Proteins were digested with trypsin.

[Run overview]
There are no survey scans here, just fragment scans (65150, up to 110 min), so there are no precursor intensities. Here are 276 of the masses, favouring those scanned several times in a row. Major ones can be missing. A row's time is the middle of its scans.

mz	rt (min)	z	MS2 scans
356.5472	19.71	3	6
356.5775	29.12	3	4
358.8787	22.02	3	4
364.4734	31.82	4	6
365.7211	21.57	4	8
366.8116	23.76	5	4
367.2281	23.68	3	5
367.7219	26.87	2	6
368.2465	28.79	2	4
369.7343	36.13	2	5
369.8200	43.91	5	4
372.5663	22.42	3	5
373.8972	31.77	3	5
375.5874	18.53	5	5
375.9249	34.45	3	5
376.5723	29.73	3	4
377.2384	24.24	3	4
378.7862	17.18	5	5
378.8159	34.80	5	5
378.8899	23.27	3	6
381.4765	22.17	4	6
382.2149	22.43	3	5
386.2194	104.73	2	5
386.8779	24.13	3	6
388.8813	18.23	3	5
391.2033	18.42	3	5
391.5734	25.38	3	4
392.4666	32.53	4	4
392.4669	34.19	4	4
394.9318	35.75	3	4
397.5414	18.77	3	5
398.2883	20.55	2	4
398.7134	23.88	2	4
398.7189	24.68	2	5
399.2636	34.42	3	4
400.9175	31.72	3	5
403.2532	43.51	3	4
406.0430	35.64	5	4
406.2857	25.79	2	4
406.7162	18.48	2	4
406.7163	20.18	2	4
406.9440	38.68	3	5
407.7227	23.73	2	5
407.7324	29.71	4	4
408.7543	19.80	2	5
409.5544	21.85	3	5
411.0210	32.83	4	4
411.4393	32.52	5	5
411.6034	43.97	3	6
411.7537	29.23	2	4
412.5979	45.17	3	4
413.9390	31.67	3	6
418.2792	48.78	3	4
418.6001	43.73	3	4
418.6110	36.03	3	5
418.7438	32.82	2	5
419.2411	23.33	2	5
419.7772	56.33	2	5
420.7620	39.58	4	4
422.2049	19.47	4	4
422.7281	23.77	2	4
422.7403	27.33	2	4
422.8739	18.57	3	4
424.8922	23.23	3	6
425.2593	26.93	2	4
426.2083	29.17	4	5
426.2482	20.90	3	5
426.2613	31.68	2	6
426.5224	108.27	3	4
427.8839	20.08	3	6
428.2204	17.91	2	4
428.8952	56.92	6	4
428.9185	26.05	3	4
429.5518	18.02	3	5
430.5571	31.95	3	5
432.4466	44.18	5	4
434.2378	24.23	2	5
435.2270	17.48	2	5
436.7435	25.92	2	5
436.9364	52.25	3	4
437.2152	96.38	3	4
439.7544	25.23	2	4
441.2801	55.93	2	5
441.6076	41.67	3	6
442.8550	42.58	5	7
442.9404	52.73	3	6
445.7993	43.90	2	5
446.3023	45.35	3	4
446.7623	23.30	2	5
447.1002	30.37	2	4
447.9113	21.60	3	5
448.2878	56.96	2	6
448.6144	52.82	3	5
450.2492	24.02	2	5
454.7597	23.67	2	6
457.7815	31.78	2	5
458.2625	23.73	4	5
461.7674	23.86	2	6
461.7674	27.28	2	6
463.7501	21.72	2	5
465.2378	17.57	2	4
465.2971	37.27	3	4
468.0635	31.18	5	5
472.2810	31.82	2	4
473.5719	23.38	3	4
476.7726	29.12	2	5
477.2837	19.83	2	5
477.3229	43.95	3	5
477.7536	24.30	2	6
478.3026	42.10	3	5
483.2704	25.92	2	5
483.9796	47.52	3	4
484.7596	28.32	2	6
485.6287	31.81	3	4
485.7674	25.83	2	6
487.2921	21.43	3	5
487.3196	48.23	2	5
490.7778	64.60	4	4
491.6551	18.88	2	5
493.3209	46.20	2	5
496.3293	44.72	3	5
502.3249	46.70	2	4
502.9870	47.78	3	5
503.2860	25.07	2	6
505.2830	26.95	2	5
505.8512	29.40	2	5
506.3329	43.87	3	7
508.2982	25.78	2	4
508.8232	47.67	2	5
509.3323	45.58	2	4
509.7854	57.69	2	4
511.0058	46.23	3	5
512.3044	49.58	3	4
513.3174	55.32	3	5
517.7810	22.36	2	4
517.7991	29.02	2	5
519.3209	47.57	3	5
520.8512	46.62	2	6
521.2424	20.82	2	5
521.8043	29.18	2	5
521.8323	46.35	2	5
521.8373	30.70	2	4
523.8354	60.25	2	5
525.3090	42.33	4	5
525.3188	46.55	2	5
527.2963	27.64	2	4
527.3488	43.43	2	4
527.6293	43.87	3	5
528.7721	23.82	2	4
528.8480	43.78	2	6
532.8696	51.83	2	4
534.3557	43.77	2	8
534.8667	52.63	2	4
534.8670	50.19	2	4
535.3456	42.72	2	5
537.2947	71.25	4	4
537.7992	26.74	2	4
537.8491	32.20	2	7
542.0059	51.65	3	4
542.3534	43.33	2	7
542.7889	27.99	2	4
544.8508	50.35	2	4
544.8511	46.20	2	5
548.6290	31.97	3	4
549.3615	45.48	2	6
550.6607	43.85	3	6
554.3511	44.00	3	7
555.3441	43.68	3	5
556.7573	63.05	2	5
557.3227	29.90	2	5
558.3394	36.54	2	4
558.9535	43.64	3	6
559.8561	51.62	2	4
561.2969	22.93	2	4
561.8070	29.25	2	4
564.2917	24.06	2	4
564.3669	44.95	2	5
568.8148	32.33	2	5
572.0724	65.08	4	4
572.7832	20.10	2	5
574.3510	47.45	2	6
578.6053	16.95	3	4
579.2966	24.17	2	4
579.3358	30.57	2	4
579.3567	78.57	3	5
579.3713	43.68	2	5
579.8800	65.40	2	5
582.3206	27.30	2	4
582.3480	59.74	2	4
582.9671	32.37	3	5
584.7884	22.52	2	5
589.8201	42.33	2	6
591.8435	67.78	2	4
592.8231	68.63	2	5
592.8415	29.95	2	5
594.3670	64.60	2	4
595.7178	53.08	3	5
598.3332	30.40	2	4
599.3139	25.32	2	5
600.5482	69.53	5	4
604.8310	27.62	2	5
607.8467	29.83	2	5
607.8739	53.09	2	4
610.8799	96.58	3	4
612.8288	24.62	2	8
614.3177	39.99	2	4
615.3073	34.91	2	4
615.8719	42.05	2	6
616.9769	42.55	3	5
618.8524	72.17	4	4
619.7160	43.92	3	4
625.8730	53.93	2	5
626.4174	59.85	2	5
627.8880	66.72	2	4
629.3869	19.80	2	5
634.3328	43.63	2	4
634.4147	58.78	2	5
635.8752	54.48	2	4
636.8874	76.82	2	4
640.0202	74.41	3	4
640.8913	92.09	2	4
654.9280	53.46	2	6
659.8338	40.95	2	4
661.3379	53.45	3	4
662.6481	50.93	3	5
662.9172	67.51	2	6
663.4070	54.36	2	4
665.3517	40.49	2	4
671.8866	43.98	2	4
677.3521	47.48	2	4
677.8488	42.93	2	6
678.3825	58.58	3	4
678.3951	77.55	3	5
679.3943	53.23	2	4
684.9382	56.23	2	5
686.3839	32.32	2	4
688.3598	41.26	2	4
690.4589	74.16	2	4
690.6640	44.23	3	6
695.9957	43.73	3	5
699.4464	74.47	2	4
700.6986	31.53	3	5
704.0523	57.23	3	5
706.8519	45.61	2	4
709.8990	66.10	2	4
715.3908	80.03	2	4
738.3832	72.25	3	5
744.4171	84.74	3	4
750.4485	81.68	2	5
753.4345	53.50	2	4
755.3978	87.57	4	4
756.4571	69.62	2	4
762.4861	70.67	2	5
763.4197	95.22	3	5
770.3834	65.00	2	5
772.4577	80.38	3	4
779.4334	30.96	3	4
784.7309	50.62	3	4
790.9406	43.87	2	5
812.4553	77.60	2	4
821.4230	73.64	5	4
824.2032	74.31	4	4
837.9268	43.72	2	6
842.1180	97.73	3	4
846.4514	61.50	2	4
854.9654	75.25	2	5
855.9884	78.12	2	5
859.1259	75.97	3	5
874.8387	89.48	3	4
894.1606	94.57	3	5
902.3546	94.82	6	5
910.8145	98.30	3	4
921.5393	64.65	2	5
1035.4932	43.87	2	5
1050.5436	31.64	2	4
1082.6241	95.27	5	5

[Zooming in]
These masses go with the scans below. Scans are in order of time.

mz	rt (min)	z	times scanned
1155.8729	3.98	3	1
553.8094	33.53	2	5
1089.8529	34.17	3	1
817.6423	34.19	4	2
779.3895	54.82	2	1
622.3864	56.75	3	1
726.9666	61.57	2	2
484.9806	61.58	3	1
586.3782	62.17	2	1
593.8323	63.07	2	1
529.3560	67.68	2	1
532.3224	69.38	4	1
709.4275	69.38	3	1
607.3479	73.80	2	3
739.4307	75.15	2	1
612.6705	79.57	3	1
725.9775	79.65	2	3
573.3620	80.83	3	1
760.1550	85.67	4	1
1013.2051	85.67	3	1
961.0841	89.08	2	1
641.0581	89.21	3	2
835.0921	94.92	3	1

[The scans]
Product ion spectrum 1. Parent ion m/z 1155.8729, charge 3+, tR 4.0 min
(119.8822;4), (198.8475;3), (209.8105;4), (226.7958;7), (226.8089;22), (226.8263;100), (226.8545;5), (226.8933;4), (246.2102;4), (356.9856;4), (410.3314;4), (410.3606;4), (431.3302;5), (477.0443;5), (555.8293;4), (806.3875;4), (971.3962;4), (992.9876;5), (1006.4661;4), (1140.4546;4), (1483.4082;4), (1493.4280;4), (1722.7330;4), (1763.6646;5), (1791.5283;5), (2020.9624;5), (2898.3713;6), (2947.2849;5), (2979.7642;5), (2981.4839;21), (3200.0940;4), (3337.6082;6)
First choice: unknown

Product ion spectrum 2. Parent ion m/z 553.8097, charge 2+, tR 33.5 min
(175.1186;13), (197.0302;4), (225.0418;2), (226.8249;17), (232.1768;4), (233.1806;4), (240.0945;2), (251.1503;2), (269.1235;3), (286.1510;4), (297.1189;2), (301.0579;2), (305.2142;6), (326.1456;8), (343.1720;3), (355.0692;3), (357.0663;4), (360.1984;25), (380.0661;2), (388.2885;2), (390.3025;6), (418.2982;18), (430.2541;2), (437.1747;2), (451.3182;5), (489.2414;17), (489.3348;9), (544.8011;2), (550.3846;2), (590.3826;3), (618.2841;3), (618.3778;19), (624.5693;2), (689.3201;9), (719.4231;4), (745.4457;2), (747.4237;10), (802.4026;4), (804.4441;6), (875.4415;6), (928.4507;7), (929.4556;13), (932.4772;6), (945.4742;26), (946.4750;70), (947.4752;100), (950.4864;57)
First choice: [TMTpro]-IAEEGQR - good, 95%
Peaks accounted for:
- y1, 175.1186
- y2-NH3, 286.1510
- cleaved tag, 305.2142
- y3-NH3, 343.1720
- y3, 360.1984
- a1, 390.3025
- b1, 418.2982
- y4, 489.2414
- b2, 489.3348
- prec-H2O²⁺, 544.8011
- a3, 590.3826
- y5, 618.2841
- b3, 618.3778
- y6, 689.3201
- a4, 719.4231
- b4, 747.4237
- b5, 804.4441

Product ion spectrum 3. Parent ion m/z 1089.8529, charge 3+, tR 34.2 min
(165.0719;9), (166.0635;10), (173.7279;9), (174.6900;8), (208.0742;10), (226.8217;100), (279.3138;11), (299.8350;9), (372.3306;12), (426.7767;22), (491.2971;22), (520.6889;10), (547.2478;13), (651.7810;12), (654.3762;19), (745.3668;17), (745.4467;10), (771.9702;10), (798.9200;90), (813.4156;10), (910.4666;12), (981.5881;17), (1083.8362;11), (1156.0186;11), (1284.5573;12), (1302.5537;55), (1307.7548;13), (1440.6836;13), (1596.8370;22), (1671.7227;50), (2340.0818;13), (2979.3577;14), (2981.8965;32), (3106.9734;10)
First choice: [TMTpro]-K[TMTpro]DEPTQSSDPGSQPNSEEQAGGEER - good, 90%
Peaks accounted for:
- b2²⁺, 426.7767
- b3²⁺, 491.2971
- y5, 547.2478
- y12²⁺, 651.7810
- b6²⁺, 654.3762
- b9²⁺, 798.9200
- b12-H2O²⁺, 910.4666
- b3, 981.5881
- y12-H2O, 1284.5573
- y12, 1302.5537
- b6, 1307.7548
- b9, 1596.8370
- y16, 1671.7227

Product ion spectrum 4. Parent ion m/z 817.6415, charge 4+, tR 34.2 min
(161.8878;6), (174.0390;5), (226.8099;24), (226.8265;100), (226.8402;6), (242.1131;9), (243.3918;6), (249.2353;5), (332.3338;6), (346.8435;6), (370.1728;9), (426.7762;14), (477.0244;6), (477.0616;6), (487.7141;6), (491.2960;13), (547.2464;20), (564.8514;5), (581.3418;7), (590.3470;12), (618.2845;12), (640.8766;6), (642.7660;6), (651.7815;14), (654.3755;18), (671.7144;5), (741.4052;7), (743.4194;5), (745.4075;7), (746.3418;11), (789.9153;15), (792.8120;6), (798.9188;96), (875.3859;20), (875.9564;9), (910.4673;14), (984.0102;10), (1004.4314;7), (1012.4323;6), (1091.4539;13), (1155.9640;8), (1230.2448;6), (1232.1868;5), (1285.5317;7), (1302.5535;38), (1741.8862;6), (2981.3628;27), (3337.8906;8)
The same neutral mass as scan 3, at another charge and at about the same time. Shared peaks include scan 3's b2²⁺, b3²⁺, b6²⁺, b9²⁺, y5, y12 and y12²⁺.
First choice: [TMTpro]-K[TMTpro]DEPTQSSDPGSQPNSEEQAGGEER - firm, 99%
Peaks accounted for:
- PGS internal, 242.1131
- PGSQ internal, 370.1728
- b2²⁺, 426.7762
- b3²⁺, 491.2960
- y5, 547.2464
- b5-H2O²⁺, 581.3418
- b5²⁺, 590.3470
- y6, 618.2845
- y12²⁺, 651.7815
- b6²⁺, 654.3755
- b8²⁺, 741.4052
- y7, 746.3418
- b9-H2O²⁺, 789.9153
- b9²⁺, 798.9188
- y8, 875.3859
- b11²⁺, 875.9564
- b12-H2O²⁺, 910.4673
- y9, 1004.4314
- y10, 1091.4539
- y12-NH3, 1285.5317
- y12, 1302.5535

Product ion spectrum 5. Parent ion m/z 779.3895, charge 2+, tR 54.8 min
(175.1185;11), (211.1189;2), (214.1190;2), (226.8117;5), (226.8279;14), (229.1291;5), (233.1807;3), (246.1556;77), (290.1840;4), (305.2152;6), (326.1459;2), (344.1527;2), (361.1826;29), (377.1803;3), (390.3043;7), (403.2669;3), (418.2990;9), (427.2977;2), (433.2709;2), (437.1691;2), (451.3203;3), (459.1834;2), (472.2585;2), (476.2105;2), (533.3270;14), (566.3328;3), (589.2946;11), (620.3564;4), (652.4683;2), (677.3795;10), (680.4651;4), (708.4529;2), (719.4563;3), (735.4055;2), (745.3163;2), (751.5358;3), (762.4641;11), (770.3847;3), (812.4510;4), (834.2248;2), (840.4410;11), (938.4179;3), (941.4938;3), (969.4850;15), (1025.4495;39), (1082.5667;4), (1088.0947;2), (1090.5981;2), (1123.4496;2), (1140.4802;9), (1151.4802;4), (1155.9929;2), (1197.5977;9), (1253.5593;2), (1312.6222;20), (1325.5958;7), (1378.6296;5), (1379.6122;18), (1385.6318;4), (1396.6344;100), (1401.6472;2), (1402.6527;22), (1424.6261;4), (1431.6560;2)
First choice: [TMTpro]-LDSGYEIDDAR - firm, 99%
Peaks accounted for:
- y1, 175.1185
- y2-NH3, 229.1291
- y2, 246.1556
- cleaved tag, 305.2152
- y3-NH3, 344.1527
- y3, 361.1826
- a1, 390.3043
- b1, 418.2990
- SGYE internal, 437.1691
- y4-NH3, 459.1834
- y4, 476.2105
- b2, 533.3270
- y5, 589.2946
- b3, 620.3564
- b4, 677.3795
- prec-H2O²⁺, 770.3847
- a5, 812.4510
- b5, 840.4410
- y8, 938.4179
- a6, 941.4938
- b6, 969.4850
- y9, 1025.4495
- b7, 1082.5667
- y10-NH3, 1123.4496
- y10, 1140.4802
- b8, 1197.5977
- b9, 1312.6222

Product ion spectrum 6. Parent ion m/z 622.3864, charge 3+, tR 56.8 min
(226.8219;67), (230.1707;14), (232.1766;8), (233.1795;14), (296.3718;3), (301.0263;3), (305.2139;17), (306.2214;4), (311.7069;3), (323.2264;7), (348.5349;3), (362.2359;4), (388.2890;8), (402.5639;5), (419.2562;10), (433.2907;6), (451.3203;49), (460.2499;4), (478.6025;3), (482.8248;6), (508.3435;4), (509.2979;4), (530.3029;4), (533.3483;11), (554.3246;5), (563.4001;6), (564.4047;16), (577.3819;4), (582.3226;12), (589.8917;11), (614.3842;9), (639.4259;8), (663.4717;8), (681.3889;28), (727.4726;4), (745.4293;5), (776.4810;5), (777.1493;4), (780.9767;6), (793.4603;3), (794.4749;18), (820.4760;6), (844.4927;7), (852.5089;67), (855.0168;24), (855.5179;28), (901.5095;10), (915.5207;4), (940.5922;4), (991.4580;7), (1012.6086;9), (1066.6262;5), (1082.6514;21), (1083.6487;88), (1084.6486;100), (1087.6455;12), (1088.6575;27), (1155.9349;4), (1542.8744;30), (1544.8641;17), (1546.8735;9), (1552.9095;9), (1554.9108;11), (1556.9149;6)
First choice: [TMTpro]-QK[TMTpro]VTLVQGIDR - good, 90%
Peaks accounted for:
- cleaved tag, 305.2139
- b2²⁺, 433.2907
- y4, 460.2499
- b3²⁺, 482.8248
- b4²⁺, 533.3483
- b5²⁺, 589.8917
- b6²⁺, 639.4259
- y8, 901.5095

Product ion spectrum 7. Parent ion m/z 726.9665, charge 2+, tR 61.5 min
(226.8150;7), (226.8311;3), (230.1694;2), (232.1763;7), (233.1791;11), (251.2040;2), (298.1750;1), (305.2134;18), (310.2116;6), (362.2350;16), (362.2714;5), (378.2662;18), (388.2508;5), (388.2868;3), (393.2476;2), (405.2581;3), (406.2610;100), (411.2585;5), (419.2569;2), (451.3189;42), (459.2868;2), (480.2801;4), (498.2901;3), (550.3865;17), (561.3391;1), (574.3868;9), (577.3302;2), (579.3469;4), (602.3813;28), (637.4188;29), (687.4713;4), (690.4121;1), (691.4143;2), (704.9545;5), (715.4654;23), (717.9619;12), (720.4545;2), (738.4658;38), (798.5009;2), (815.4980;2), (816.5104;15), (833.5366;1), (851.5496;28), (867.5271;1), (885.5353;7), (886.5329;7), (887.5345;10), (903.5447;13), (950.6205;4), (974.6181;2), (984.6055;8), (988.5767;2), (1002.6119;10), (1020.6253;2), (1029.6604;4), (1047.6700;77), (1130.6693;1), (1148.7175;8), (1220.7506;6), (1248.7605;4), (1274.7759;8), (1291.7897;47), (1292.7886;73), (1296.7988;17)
First choice: [TMTpro]-TPVLTSVK[TMTpro] - firm, 99%
Peaks accounted for:
- cleaved tag, 305.2134
- PVL internal, 310.2116
- a1, 378.2662
- b1, 406.2610
- PVLT internal, 411.2585
- y1, 451.3189
- PVLTS internal, 498.2901
- y2, 550.3865
- a3, 574.3868
- b3, 602.3813
- y3, 637.4188
- a4, 687.4713
- b4, 715.4654
- prec-H2O²⁺, 717.9619
- y4-H2O, 720.4545
- y4, 738.4658
- b5-H2O, 798.5009
- b5, 816.5104
- y5-H2O, 833.5366
- y5, 851.5496
- b6-H2O, 885.5353
- b6-H2O iso1, 886.5329
- b6, 903.5447
- y6, 950.6205
- a7, 974.6181
- b7-H2O, 984.6055
- b7, 1002.6119
- y7-H2O, 1029.6604
- y7, 1047.6700

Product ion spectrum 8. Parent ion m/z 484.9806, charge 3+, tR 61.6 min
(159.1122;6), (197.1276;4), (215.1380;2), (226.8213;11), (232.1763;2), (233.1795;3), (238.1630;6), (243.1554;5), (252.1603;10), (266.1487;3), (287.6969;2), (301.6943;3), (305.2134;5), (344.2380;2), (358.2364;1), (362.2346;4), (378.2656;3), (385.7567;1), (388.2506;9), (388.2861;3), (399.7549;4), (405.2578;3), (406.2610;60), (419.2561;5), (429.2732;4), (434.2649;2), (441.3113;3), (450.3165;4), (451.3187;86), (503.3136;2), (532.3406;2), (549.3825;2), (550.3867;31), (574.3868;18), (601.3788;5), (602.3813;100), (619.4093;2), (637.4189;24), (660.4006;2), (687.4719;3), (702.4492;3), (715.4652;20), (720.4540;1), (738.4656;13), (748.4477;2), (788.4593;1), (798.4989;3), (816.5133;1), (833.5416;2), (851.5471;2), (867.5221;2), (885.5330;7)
Same neutral mass as scan 7, in a different charge state and at about the same time. Shared peaks include that scan's b3, b4, b5, y1, y2, y3, y4 and y5.
First choice: [TMTpro]-TPVLTSVK[TMTpro] - firm, 99%
Peaks accounted for:
- PV internal, 197.1276
- LT internal, 215.1380
- cleaved tag, 305.2134
- a1, 378.2656
- b1, 406.2610
- y1, 451.3187
- b2, 503.3136
- y2, 550.3867
- a3, 574.3868
- b3, 602.3813
- y3-H2O, 619.4093
- y3, 637.4189
- a4, 687.4719
- b4, 715.4652
- y4-H2O, 720.4540
- y4, 738.4656
- b5-H2O, 798.4989
- b5, 816.5133
- y5-H2O, 833.5416
- y5, 851.5471
- b6-H2O, 885.5330

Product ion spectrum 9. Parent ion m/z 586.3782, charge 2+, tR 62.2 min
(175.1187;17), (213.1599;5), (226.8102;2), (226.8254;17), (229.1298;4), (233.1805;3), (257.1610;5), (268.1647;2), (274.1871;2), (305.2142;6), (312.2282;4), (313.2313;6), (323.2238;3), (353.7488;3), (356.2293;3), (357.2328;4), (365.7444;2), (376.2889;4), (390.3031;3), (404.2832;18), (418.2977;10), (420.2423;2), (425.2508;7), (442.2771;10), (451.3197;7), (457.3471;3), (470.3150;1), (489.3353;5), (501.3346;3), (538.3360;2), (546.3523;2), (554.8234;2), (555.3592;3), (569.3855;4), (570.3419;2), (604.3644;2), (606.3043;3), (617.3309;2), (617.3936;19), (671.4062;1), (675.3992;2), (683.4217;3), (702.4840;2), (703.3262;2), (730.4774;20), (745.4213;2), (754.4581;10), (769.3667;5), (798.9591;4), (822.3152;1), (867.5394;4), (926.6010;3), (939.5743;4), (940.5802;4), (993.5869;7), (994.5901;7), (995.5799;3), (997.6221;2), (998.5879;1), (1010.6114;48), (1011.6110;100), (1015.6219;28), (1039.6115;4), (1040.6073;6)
First choice: [TMTpro]-LAQLPVAR - firm, 99%
Peaks accounted for:
- y1, 175.1187
- y2-NH3, 229.1298
- PVA internal, 268.1647
- cleaved tag, 305.2142
- a1, 390.3031
- b1, 418.2977
- y4-NH3, 425.2508
- y4, 442.2771
- b2, 489.3353
- y5-NH3, 538.3360
- y5, 555.3592
- b3, 617.3936
- y6, 683.4217
- a4, 702.4840
- b4, 730.4774
- y7, 754.4581
- b6, 926.6010

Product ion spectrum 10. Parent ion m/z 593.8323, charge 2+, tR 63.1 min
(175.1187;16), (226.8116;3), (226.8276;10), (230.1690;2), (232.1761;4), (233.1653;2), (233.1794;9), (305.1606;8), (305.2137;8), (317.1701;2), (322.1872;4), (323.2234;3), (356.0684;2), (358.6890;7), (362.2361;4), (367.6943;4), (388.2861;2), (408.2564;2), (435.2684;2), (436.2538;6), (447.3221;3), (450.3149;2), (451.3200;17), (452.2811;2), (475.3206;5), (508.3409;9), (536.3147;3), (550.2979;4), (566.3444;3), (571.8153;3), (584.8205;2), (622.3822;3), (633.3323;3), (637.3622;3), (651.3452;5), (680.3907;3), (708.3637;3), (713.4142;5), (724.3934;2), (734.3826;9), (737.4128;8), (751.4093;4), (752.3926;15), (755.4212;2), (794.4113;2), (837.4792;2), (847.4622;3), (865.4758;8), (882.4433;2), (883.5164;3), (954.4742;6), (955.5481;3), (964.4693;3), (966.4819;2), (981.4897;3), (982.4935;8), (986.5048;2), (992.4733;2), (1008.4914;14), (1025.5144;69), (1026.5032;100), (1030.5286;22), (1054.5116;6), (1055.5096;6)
First choice: [TMTpro]-MNTTLFR - firm, 99%
Peaks accounted for:
- y1, 175.1187
- y2-NH3, 305.1606
- cleaved tag, 305.2137
- y2, 322.1872
- y6-NH3²⁺, 367.6943
- a1, 408.2564
- y3, 435.2684
- b1, 436.2538
- y4, 536.3147
- b2, 550.2979
- prec-H2O²⁺, 584.8205
- b3-H2O, 633.3323
- y5, 637.3622
- b3, 651.3452
- a4, 724.3934
- b4-H2O, 734.3826
- y6, 751.4093
- b4, 752.3926
- a5, 837.4792
- b5-H2O, 847.4622
- b5, 865.4758

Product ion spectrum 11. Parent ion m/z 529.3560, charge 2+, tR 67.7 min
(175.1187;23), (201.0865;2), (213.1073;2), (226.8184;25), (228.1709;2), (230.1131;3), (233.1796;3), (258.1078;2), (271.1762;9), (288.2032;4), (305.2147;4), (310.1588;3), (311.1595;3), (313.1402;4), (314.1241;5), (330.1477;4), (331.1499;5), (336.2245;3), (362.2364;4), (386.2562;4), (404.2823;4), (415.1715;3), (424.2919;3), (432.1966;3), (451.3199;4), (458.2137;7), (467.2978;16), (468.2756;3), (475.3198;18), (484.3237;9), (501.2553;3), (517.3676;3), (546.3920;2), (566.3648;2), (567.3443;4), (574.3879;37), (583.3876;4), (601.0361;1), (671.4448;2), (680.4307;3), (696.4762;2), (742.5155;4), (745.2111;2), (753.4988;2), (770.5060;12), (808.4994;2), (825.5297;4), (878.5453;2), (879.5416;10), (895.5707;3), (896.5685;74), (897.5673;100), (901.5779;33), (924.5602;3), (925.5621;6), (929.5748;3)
First choice: [TMTpro]-GIVPVLR - tentative, 50% or [TMTpro]-GLVPVIR - tentative, 50%
Peaks accounted for (best match):
- y1, 175.1187
- y2-NH3, 271.1762
- y2, 288.2032
- cleaved tag, 305.2147
- b1, 362.2364
- y4-NH3, 467.2978
- b2, 475.3198
- y4, 484.3237
- a3, 546.3920
- y5-NH3, 566.3648
- b3, 574.3879
- y5, 583.3876
- b4, 671.4448
- y6, 696.4762
- a5, 742.5155
- b5, 770.5060

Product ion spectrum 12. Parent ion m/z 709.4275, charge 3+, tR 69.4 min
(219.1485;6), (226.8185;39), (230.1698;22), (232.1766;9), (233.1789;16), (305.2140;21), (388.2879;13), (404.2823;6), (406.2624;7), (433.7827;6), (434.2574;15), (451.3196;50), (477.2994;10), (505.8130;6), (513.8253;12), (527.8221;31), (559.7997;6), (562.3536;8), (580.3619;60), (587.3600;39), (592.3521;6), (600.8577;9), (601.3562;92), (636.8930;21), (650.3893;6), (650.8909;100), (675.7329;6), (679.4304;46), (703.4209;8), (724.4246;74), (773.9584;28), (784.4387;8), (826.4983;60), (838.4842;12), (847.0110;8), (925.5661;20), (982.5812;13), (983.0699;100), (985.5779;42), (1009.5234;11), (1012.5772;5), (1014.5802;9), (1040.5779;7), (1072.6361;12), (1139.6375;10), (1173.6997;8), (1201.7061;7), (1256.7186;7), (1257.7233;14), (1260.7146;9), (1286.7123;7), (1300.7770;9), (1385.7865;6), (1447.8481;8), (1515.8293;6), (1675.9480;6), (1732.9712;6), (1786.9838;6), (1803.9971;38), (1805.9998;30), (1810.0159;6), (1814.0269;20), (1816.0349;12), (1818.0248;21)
First choice: [TMTpro]-EK[TMTpro]STFVFVEK[TMTpro] - firm, 99%
Peaks accounted for:
- cleaved tag, 305.2140
- a1, 406.2624
- b2²⁺, 433.7827
- b1, 434.2574
- y1, 451.3196
- b3²⁺, 477.2994
- b4²⁺, 527.8221
- y2-H2O, 562.3536
- y2, 580.3619
- b5-H2O²⁺, 592.3521
- b5²⁺, 601.3562
- b6²⁺, 650.8909
- y3, 679.4304
- prec-H2O³⁺, 703.4209
- b7²⁺, 724.4246
- b8²⁺, 773.9584
- y4, 826.4983
- b9²⁺, 838.4842
- y9²⁺, 847.0110
- y5, 925.5661
- y6, 1072.6361
- b5, 1201.7061
- y8, 1260.7146
- b6, 1300.7770
- b7, 1447.8481
- b9, 1675.9480

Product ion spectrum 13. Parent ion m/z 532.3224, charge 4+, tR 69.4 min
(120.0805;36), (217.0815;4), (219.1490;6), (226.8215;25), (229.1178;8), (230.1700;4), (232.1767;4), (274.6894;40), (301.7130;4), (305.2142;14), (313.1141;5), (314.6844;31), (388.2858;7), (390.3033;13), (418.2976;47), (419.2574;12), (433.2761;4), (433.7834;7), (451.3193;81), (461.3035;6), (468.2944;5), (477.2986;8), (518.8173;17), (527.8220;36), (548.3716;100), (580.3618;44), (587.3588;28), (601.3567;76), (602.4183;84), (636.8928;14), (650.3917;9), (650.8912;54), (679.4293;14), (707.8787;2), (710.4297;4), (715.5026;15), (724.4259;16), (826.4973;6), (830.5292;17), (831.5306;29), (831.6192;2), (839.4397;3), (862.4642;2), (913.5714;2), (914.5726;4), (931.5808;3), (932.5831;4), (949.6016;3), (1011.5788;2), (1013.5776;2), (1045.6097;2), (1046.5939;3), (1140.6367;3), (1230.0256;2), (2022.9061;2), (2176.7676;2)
Same neutral mass as scan 12, at another charge and at about the same time. Recurring here: scan 12's b4²⁺, b5²⁺, b6²⁺, b7²⁺, y1, y2, y3 and y4.
First choice: [TMTpro]-EK[TMTpro]STFVFVEK[TMTpro] - firm, 99%
Peaks accounted for:
- immonium F, 120.0805
- VE internal, 229.1178
- cleaved tag, 305.2142
- b2²⁺, 433.7834
- y1, 451.3193
- b3-H2O²⁺, 468.2944
- b3²⁺, 477.2986
- b4-H2O²⁺, 518.8173
- b4²⁺, 527.8220
- y2, 580.3618
- b5²⁺, 601.3567
- b6²⁺, 650.8912
- y3, 679.4293
- b7²⁺, 724.4259
- y4, 826.4973

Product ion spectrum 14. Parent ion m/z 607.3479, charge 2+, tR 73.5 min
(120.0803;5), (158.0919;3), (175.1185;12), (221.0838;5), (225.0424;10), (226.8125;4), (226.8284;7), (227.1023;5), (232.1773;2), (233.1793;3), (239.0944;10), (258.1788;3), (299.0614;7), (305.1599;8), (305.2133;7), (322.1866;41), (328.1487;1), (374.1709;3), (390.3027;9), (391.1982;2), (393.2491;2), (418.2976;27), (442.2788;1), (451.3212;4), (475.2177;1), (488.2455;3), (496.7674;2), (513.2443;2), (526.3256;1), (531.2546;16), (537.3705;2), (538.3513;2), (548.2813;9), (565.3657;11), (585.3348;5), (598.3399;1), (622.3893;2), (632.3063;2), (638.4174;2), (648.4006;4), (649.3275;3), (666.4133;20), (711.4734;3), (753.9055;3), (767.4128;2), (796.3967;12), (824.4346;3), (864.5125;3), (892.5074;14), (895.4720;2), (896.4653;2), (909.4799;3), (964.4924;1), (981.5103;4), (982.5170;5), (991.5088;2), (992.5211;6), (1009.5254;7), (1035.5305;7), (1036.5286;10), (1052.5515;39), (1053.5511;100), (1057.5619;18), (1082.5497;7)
First choice: [TMTpro]-IFTPEFR - firm, 98%
Peaks accounted for:
- immonium F, 120.0803
- y1-NH3, 158.0919
- y1, 175.1185
- y2-NH3, 305.1599
- cleaved tag, 305.2133
- y2, 322.1866
- TPE internal, 328.1487
- PEF internal, 374.1709
- a1, 390.3027
- b1, 418.2976
- FTPE internal, 475.2177
- y4-NH3, 531.2546
- a2, 537.3705
- y4, 548.2813
- b2, 565.3657
- prec-H2O²⁺, 598.3399
- y5-NH3, 632.3063
- a3, 638.4174
- b3-H2O, 648.4006
- y5, 649.3275
- b3, 666.4133
- y6, 796.3967
- a5, 864.5125
- b5, 892.5074

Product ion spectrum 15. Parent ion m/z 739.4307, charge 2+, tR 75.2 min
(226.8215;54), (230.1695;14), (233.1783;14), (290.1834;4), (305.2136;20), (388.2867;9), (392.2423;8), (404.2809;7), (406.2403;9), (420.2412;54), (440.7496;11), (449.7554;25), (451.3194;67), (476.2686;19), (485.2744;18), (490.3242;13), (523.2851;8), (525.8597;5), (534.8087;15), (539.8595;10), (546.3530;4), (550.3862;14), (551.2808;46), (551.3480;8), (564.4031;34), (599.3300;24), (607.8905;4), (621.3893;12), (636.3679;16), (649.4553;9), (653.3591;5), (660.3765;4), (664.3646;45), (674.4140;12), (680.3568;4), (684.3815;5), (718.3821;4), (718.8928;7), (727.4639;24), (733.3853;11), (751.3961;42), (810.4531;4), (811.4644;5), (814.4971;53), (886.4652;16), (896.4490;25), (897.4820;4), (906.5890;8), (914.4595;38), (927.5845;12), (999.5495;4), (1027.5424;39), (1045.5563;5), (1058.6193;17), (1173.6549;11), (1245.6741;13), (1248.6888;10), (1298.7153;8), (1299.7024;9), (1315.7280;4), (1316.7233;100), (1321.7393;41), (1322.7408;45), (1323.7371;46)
First choice: [TMTpro]-DMISYLK[TMTpro] - firm, 99%
Peaks accounted for:
- cleaved tag, 305.2136
- a1, 392.2423
- b1, 420.2412
- y1, 451.3194
- a2, 523.2851
- b2, 551.2808
- y2, 564.4031
- a3, 636.3679
- b3, 664.3646
- y3, 727.4639
- b4-H2O, 733.3853
- b4, 751.3961
- y4, 814.4971
- a5, 886.4652
- b5-H2O, 896.4490
- b5, 914.4595
- y5, 927.5845
- a6, 999.5495
- b6, 1027.5424
- y6, 1058.6193

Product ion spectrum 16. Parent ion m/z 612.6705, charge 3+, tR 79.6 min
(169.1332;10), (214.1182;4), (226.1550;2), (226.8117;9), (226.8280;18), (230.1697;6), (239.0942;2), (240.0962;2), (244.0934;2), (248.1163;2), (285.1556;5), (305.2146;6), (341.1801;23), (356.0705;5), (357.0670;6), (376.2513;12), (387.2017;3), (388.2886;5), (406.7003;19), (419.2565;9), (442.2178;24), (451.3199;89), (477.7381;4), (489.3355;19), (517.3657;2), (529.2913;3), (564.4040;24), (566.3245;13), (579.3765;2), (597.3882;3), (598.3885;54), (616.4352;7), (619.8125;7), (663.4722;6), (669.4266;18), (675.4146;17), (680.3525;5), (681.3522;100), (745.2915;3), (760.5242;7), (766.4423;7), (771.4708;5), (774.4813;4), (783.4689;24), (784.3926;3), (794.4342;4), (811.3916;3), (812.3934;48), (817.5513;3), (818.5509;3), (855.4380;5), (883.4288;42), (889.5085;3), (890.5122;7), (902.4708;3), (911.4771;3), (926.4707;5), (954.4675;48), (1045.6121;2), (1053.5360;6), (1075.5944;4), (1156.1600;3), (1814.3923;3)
First choice: [TMTpro]-NFDMAAVNAFK[TMTpro] - firm, 99%
Peaks accounted for:
- VN internal, 214.1182
- AVN internal, 285.1556
- cleaved tag, 305.2146
- b1, 419.2565
- y1, 451.3199
- b2, 566.3245
- y2, 598.3885
- y3, 669.4266
- b3, 681.3522
- y4-NH3, 766.4423
- y4, 783.4689
- a4, 784.3926
- b4, 812.3934
- a5, 855.4380
- b5, 883.4288
- a6, 926.4707
- b6, 954.4675
- b7, 1053.5360
Likely also present: [TMTpro]-AIWVDQGPVLK[TMTpro]/3 at m/z 612.04, with b2 489.3355, y2 564.4040, y3 663.4722, b3 675.4146, y4 760.5242, b4 774.4813, y5 817.5513, b5 889.5085

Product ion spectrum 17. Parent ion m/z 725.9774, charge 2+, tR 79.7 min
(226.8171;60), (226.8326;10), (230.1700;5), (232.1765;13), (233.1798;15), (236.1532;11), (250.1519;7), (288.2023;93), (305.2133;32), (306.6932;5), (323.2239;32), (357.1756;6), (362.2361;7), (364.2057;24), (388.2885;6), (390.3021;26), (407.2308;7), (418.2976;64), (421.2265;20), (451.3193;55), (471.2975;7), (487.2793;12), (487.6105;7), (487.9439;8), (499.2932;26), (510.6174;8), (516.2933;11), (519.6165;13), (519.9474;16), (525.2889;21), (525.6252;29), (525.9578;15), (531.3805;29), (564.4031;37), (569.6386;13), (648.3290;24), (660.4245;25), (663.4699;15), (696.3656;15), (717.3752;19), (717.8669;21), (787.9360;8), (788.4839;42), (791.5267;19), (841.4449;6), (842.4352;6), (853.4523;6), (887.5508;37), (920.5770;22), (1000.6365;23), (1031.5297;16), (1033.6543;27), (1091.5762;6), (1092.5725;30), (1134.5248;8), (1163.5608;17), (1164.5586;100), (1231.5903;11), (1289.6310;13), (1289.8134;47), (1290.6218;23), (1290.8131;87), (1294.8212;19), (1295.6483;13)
First choice: [TMTpro]-IIEQVLK[TMTpro] - firm, 99%
Peaks accounted for:
- cleaved tag, 305.2133
- EQV internal, 357.1756
- a1, 390.3021
- b1, 418.2976
- y1, 451.3193
- b2, 531.3805
- y2, 564.4031
- b3, 660.4245
- y3, 663.4699
- b4, 788.4839
- y4, 791.5267
- b5, 887.5508
- y5, 920.5770
- b6, 1000.6365
- y6, 1033.6543

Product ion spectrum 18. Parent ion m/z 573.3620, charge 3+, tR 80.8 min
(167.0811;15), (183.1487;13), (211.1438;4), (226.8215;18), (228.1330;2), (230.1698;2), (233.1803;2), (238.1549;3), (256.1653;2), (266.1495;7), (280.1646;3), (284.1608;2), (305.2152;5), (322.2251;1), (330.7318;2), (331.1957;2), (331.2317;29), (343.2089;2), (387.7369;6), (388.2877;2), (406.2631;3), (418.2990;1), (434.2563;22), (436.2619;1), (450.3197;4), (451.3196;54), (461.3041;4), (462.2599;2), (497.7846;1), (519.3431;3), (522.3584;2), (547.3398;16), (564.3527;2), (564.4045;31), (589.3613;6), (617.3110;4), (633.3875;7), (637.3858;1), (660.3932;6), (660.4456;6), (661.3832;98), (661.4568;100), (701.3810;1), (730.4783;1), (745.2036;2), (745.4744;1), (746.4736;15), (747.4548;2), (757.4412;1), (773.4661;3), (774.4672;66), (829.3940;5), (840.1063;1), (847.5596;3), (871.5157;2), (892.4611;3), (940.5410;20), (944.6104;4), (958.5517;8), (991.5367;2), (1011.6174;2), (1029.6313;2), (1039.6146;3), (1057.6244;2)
First choice: [TMTpro]-ELNLPSVPLK[TMTpro] - good, 95%
Peaks accounted for:
- LP-CO internal, 183.1487
- LP internal, 211.1438
- LN internal, 228.1330
- PSV-H2O internal, 266.1495
- PSV internal, 284.1608
- cleaved tag, 305.2152
- y3²⁺, 331.2317
- a1, 406.2631
- b1, 434.2563
- y1, 451.3196
- a2, 519.3431
- b2, 547.3398
- y2, 564.4045
- a3, 633.3875
- b3, 661.3832
- y3, 661.4568
- a4, 746.4736
- b4-NH3, 757.4412
- b4, 774.4672
- y5, 847.5596
- b5, 871.5157
- b6-H2O, 940.5410
- y6, 944.6104
- b6, 958.5517
- a7, 1029.6313
- b7-H2O, 1039.6146
- b7, 1057.6244

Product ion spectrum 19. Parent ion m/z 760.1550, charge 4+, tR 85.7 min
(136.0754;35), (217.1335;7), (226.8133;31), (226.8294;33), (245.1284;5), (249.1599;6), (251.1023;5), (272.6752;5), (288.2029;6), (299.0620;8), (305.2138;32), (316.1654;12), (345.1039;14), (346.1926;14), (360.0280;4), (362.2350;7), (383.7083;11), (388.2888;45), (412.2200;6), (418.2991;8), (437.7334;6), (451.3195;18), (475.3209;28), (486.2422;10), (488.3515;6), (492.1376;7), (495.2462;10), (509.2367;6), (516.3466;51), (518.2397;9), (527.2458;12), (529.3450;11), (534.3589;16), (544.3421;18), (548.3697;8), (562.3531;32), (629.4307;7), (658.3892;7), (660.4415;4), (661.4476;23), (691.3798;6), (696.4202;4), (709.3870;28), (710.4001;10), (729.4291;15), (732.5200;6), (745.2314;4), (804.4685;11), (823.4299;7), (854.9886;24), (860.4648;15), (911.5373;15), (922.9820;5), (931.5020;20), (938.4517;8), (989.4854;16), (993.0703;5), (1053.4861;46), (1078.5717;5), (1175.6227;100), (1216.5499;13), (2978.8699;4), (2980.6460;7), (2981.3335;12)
First choice: [TMTpro]-GLSM[Oxidation]GGDDYLTK[TMTpro]PFAMAELQIR - firm, 99%
Peaks accounted for:
- immonium Y, 136.0754
- PF-CO internal, 217.1335
- PF internal, 245.1284
- y2, 288.2029
- cleaved tag, 305.2138
- PFA internal, 316.1654
- GGDD internal, 345.1039
- b1, 362.2350
- b2, 475.3209
- PFAMA internal, 518.2397
- y4, 529.3450
- a3, 534.3589
- b3-H2O, 544.3421
- b3, 562.3531
- y5, 658.3892
- b4-H2O, 691.3798
- b4, 709.3870
- y6, 729.4291
- y11²⁺, 804.4685
- b6, 823.4299
- y12²⁺, 854.9886
- y7, 860.4648
- y13²⁺, 911.5373
- b12-H2O²⁺, 922.9820
- y8, 931.5020
- b7, 938.4517
- b8-CH4SO, 989.4854
- y14²⁺, 993.0703
- b8, 1053.4861
- y9, 1078.5717
- y10, 1175.6227
- b9, 1216.5499

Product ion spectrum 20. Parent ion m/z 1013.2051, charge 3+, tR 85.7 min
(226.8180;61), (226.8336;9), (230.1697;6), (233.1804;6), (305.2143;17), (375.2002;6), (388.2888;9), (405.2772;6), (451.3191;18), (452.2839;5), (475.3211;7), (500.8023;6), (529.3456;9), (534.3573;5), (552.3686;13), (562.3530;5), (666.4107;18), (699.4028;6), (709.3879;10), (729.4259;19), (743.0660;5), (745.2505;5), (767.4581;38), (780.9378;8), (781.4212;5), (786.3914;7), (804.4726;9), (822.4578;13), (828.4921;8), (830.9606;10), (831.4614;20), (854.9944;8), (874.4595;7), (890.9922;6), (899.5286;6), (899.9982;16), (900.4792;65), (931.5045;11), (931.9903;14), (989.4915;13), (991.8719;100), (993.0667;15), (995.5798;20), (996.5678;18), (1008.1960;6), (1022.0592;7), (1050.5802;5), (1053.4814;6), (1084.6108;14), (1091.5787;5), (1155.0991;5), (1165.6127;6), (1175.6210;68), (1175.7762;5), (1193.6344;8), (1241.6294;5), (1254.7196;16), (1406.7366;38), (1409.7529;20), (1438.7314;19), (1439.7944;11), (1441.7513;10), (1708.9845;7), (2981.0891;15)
Same neutral mass as scan 19, in a different charge state and at about the same time. The peaks in common include scan 19's b8, y4, y6, y8, y10, y11²⁺, y12²⁺ and y14²⁺.
First choice: [TMTpro]-GLSM[Oxidation]GGDDYLTK[TMTpro]PFAMAELQIR - firm, 99%
Peaks accounted for:
- cleaved tag, 305.2143
- b2, 475.3211
- y4, 529.3456
- a3, 534.3573
- b3, 562.3530
- b4, 709.3879
- y6, 729.4259
- y11²⁺, 804.4726
- y12²⁺, 854.9944
- b7-CH4SO, 874.4595
- y8, 931.5045
- b12²⁺, 931.9903
- b8-CH4SO, 989.4915
- prec-CH4SO³⁺, 991.8719
- y14²⁺, 993.0667
- y15²⁺, 1050.5802
- b8, 1053.4814
- b16²⁺, 1155.0991
- y10, 1175.6210
- y12, 1708.9845

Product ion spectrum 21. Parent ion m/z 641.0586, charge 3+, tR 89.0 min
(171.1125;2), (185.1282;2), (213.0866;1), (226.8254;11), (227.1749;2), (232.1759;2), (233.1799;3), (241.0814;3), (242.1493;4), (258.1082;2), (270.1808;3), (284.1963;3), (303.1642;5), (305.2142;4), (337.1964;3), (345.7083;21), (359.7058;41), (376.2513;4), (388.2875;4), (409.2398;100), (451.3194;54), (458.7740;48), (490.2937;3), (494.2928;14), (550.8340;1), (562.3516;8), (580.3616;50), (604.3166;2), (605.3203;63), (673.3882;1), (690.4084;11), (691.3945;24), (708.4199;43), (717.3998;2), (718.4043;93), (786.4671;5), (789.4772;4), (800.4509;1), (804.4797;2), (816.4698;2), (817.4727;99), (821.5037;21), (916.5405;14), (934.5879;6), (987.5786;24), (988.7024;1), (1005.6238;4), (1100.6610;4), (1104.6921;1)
First choice: [TMTpro]-ANDIVVALLQEK[TMTpro] - firm, 99%
Peaks accounted for:
- VA internal, 171.1125
- AL internal, 185.1282
- LL internal, 227.1749
- LQ internal, 242.1493
- QE internal, 258.1082
- VVA internal, 270.1808
- VAL internal, 284.1963
- cleaved tag, 305.2142
- y3-H2O²⁺, 345.7083
- b1, 376.2513
- y1, 451.3194
- b2, 490.2937
- y2-H2O, 562.3516
- y2, 580.3616
- b3, 605.3203
- y3-H2O, 690.4084
- y3-NH3, 691.3945
- y3, 708.4199
- b4, 718.4043
- a5, 789.4772
- b5-NH3, 800.4509
- y4-NH3, 804.4797
- b5, 817.4727
- y4, 821.5037
- b6, 916.5405
- y5, 934.5879
- b7, 987.5786
- y6, 1005.6238
- b8, 1100.6610
- y7, 1104.6921

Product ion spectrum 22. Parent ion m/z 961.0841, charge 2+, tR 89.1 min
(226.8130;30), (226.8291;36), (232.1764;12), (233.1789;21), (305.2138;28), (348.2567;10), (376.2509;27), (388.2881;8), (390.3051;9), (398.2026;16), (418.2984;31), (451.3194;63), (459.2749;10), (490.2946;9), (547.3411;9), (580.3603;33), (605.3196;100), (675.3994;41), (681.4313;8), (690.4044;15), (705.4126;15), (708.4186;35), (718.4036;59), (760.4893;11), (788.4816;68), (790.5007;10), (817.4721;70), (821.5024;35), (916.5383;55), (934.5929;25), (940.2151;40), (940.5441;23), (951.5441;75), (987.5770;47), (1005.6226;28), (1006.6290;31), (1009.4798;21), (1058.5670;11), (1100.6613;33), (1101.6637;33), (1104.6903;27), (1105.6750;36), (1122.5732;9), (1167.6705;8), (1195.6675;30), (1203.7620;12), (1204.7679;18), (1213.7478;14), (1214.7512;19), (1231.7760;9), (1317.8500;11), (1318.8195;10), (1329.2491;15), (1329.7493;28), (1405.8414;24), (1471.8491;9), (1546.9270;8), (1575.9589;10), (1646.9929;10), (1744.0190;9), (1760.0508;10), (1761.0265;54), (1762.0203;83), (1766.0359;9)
Same neutral mass as scan 21, at another charge and at about the same time. The peaks in common include scan 21's b8, y1, y2, y3, y4, y5, y6 and y7.
First choice: [TMTpro]-ANDIVVALLQEK[TMTpro] - firm, 99%
Peaks accounted for:
- cleaved tag, 305.2138
- a1, 348.2567
- b1, 376.2509
- y1, 451.3194
- b2, 490.2946
- y2, 580.3603
- b3, 605.3196
- y3-H2O, 690.4044
- y3, 708.4186
- b4, 718.4036
- b5, 817.4721
- y4, 821.5024
- b6, 916.5383
- y5, 934.5929
- b7, 987.5770
- y6, 1005.6226
- y6 iso1, 1006.6290
- b8, 1100.6613
- b8 iso1, 1101.6637
- y7, 1104.6903
- y8, 1203.7620
- b9, 1213.7478
- b9 iso1, 1214.7512

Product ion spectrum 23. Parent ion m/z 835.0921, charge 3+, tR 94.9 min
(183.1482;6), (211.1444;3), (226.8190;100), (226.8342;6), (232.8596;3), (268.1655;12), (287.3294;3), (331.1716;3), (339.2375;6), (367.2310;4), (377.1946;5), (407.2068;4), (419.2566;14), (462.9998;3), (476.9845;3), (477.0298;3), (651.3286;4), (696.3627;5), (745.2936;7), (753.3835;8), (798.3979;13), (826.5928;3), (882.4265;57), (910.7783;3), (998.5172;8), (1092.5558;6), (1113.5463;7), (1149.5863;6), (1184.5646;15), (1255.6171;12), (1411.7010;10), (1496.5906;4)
First choice: [TMTpro]-NYNGEPIGVAADSIFLMMTR - firm, 99%
Peaks accounted for:
- PI-CO internal, 183.1482
- PI internal, 211.1444
- PIG internal, 268.1655
- PIGV internal, 367.2310
- y3, 407.2068
- b1, 419.2566
- y5, 651.3286
- b3, 696.3627
- b4, 753.3835
- y6, 798.3979
- b5, 882.4265
- y8, 998.5172
- b7, 1092.5558
- y9, 1113.5463
- b8, 1149.5863
- y11, 1255.6171
- y13, 1411.7010

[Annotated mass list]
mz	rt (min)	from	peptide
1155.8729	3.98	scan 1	unknown
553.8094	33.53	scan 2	[TMTpro]-IAEEGQR
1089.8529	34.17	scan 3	[TMTpro]-K[TMTpro]DEPTQSSDPGSQPNSEEQAGGEER
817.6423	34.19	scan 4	[TMTpro]-K[TMTpro]DEPTQSSDPGSQPNSEEQAGGEER
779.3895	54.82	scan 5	[TMTpro]-LDSGYEIDDAR
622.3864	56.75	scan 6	[TMTpro]-QK[TMTpro]VTLVQGIDR
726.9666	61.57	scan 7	[TMTpro]-TPVLTSVK[TMTpro]
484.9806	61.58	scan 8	[TMTpro]-TPVLTSVK[TMTpro]
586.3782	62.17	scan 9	[TMTpro]-LAQLPVAR
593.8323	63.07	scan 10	[TMTpro]-MNTTLFR
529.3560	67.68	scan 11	[TMTpro]-GIVPVLR (I or L uncertain)
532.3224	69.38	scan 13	[TMTpro]-EK[TMTpro]STFVFVEK[TMTpro]
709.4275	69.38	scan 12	[TMTpro]-EK[TMTpro]STFVFVEK[TMTpro]
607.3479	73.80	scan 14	[TMTpro]-IFTPEFR
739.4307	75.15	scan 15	[TMTpro]-DMISYLK[TMTpro]
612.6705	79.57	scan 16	[TMTpro]-NFDMAAVNAFK[TMTpro]
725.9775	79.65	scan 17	[TMTpro]-IIEQVLK[TMTpro]
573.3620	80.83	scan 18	[TMTpro]-ELNLPSVPLK[TMTpro]
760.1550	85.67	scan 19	[TMTpro]-GLSM[Oxidation]GGDDYLTK[TMTpro]PFAMAELQIR
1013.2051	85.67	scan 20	[TMTpro]-GLSM[Oxidation]GGDDYLTK[TMTpro]PFAMAELQIR
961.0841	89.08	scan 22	[TMTpro]-ANDIVVALLQEK[TMTpro]
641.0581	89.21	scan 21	[TMTpro]-ANDIVVALLQEK[TMTpro]
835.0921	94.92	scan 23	[TMTpro]-NYNGEPIGVAADSIFLMMTR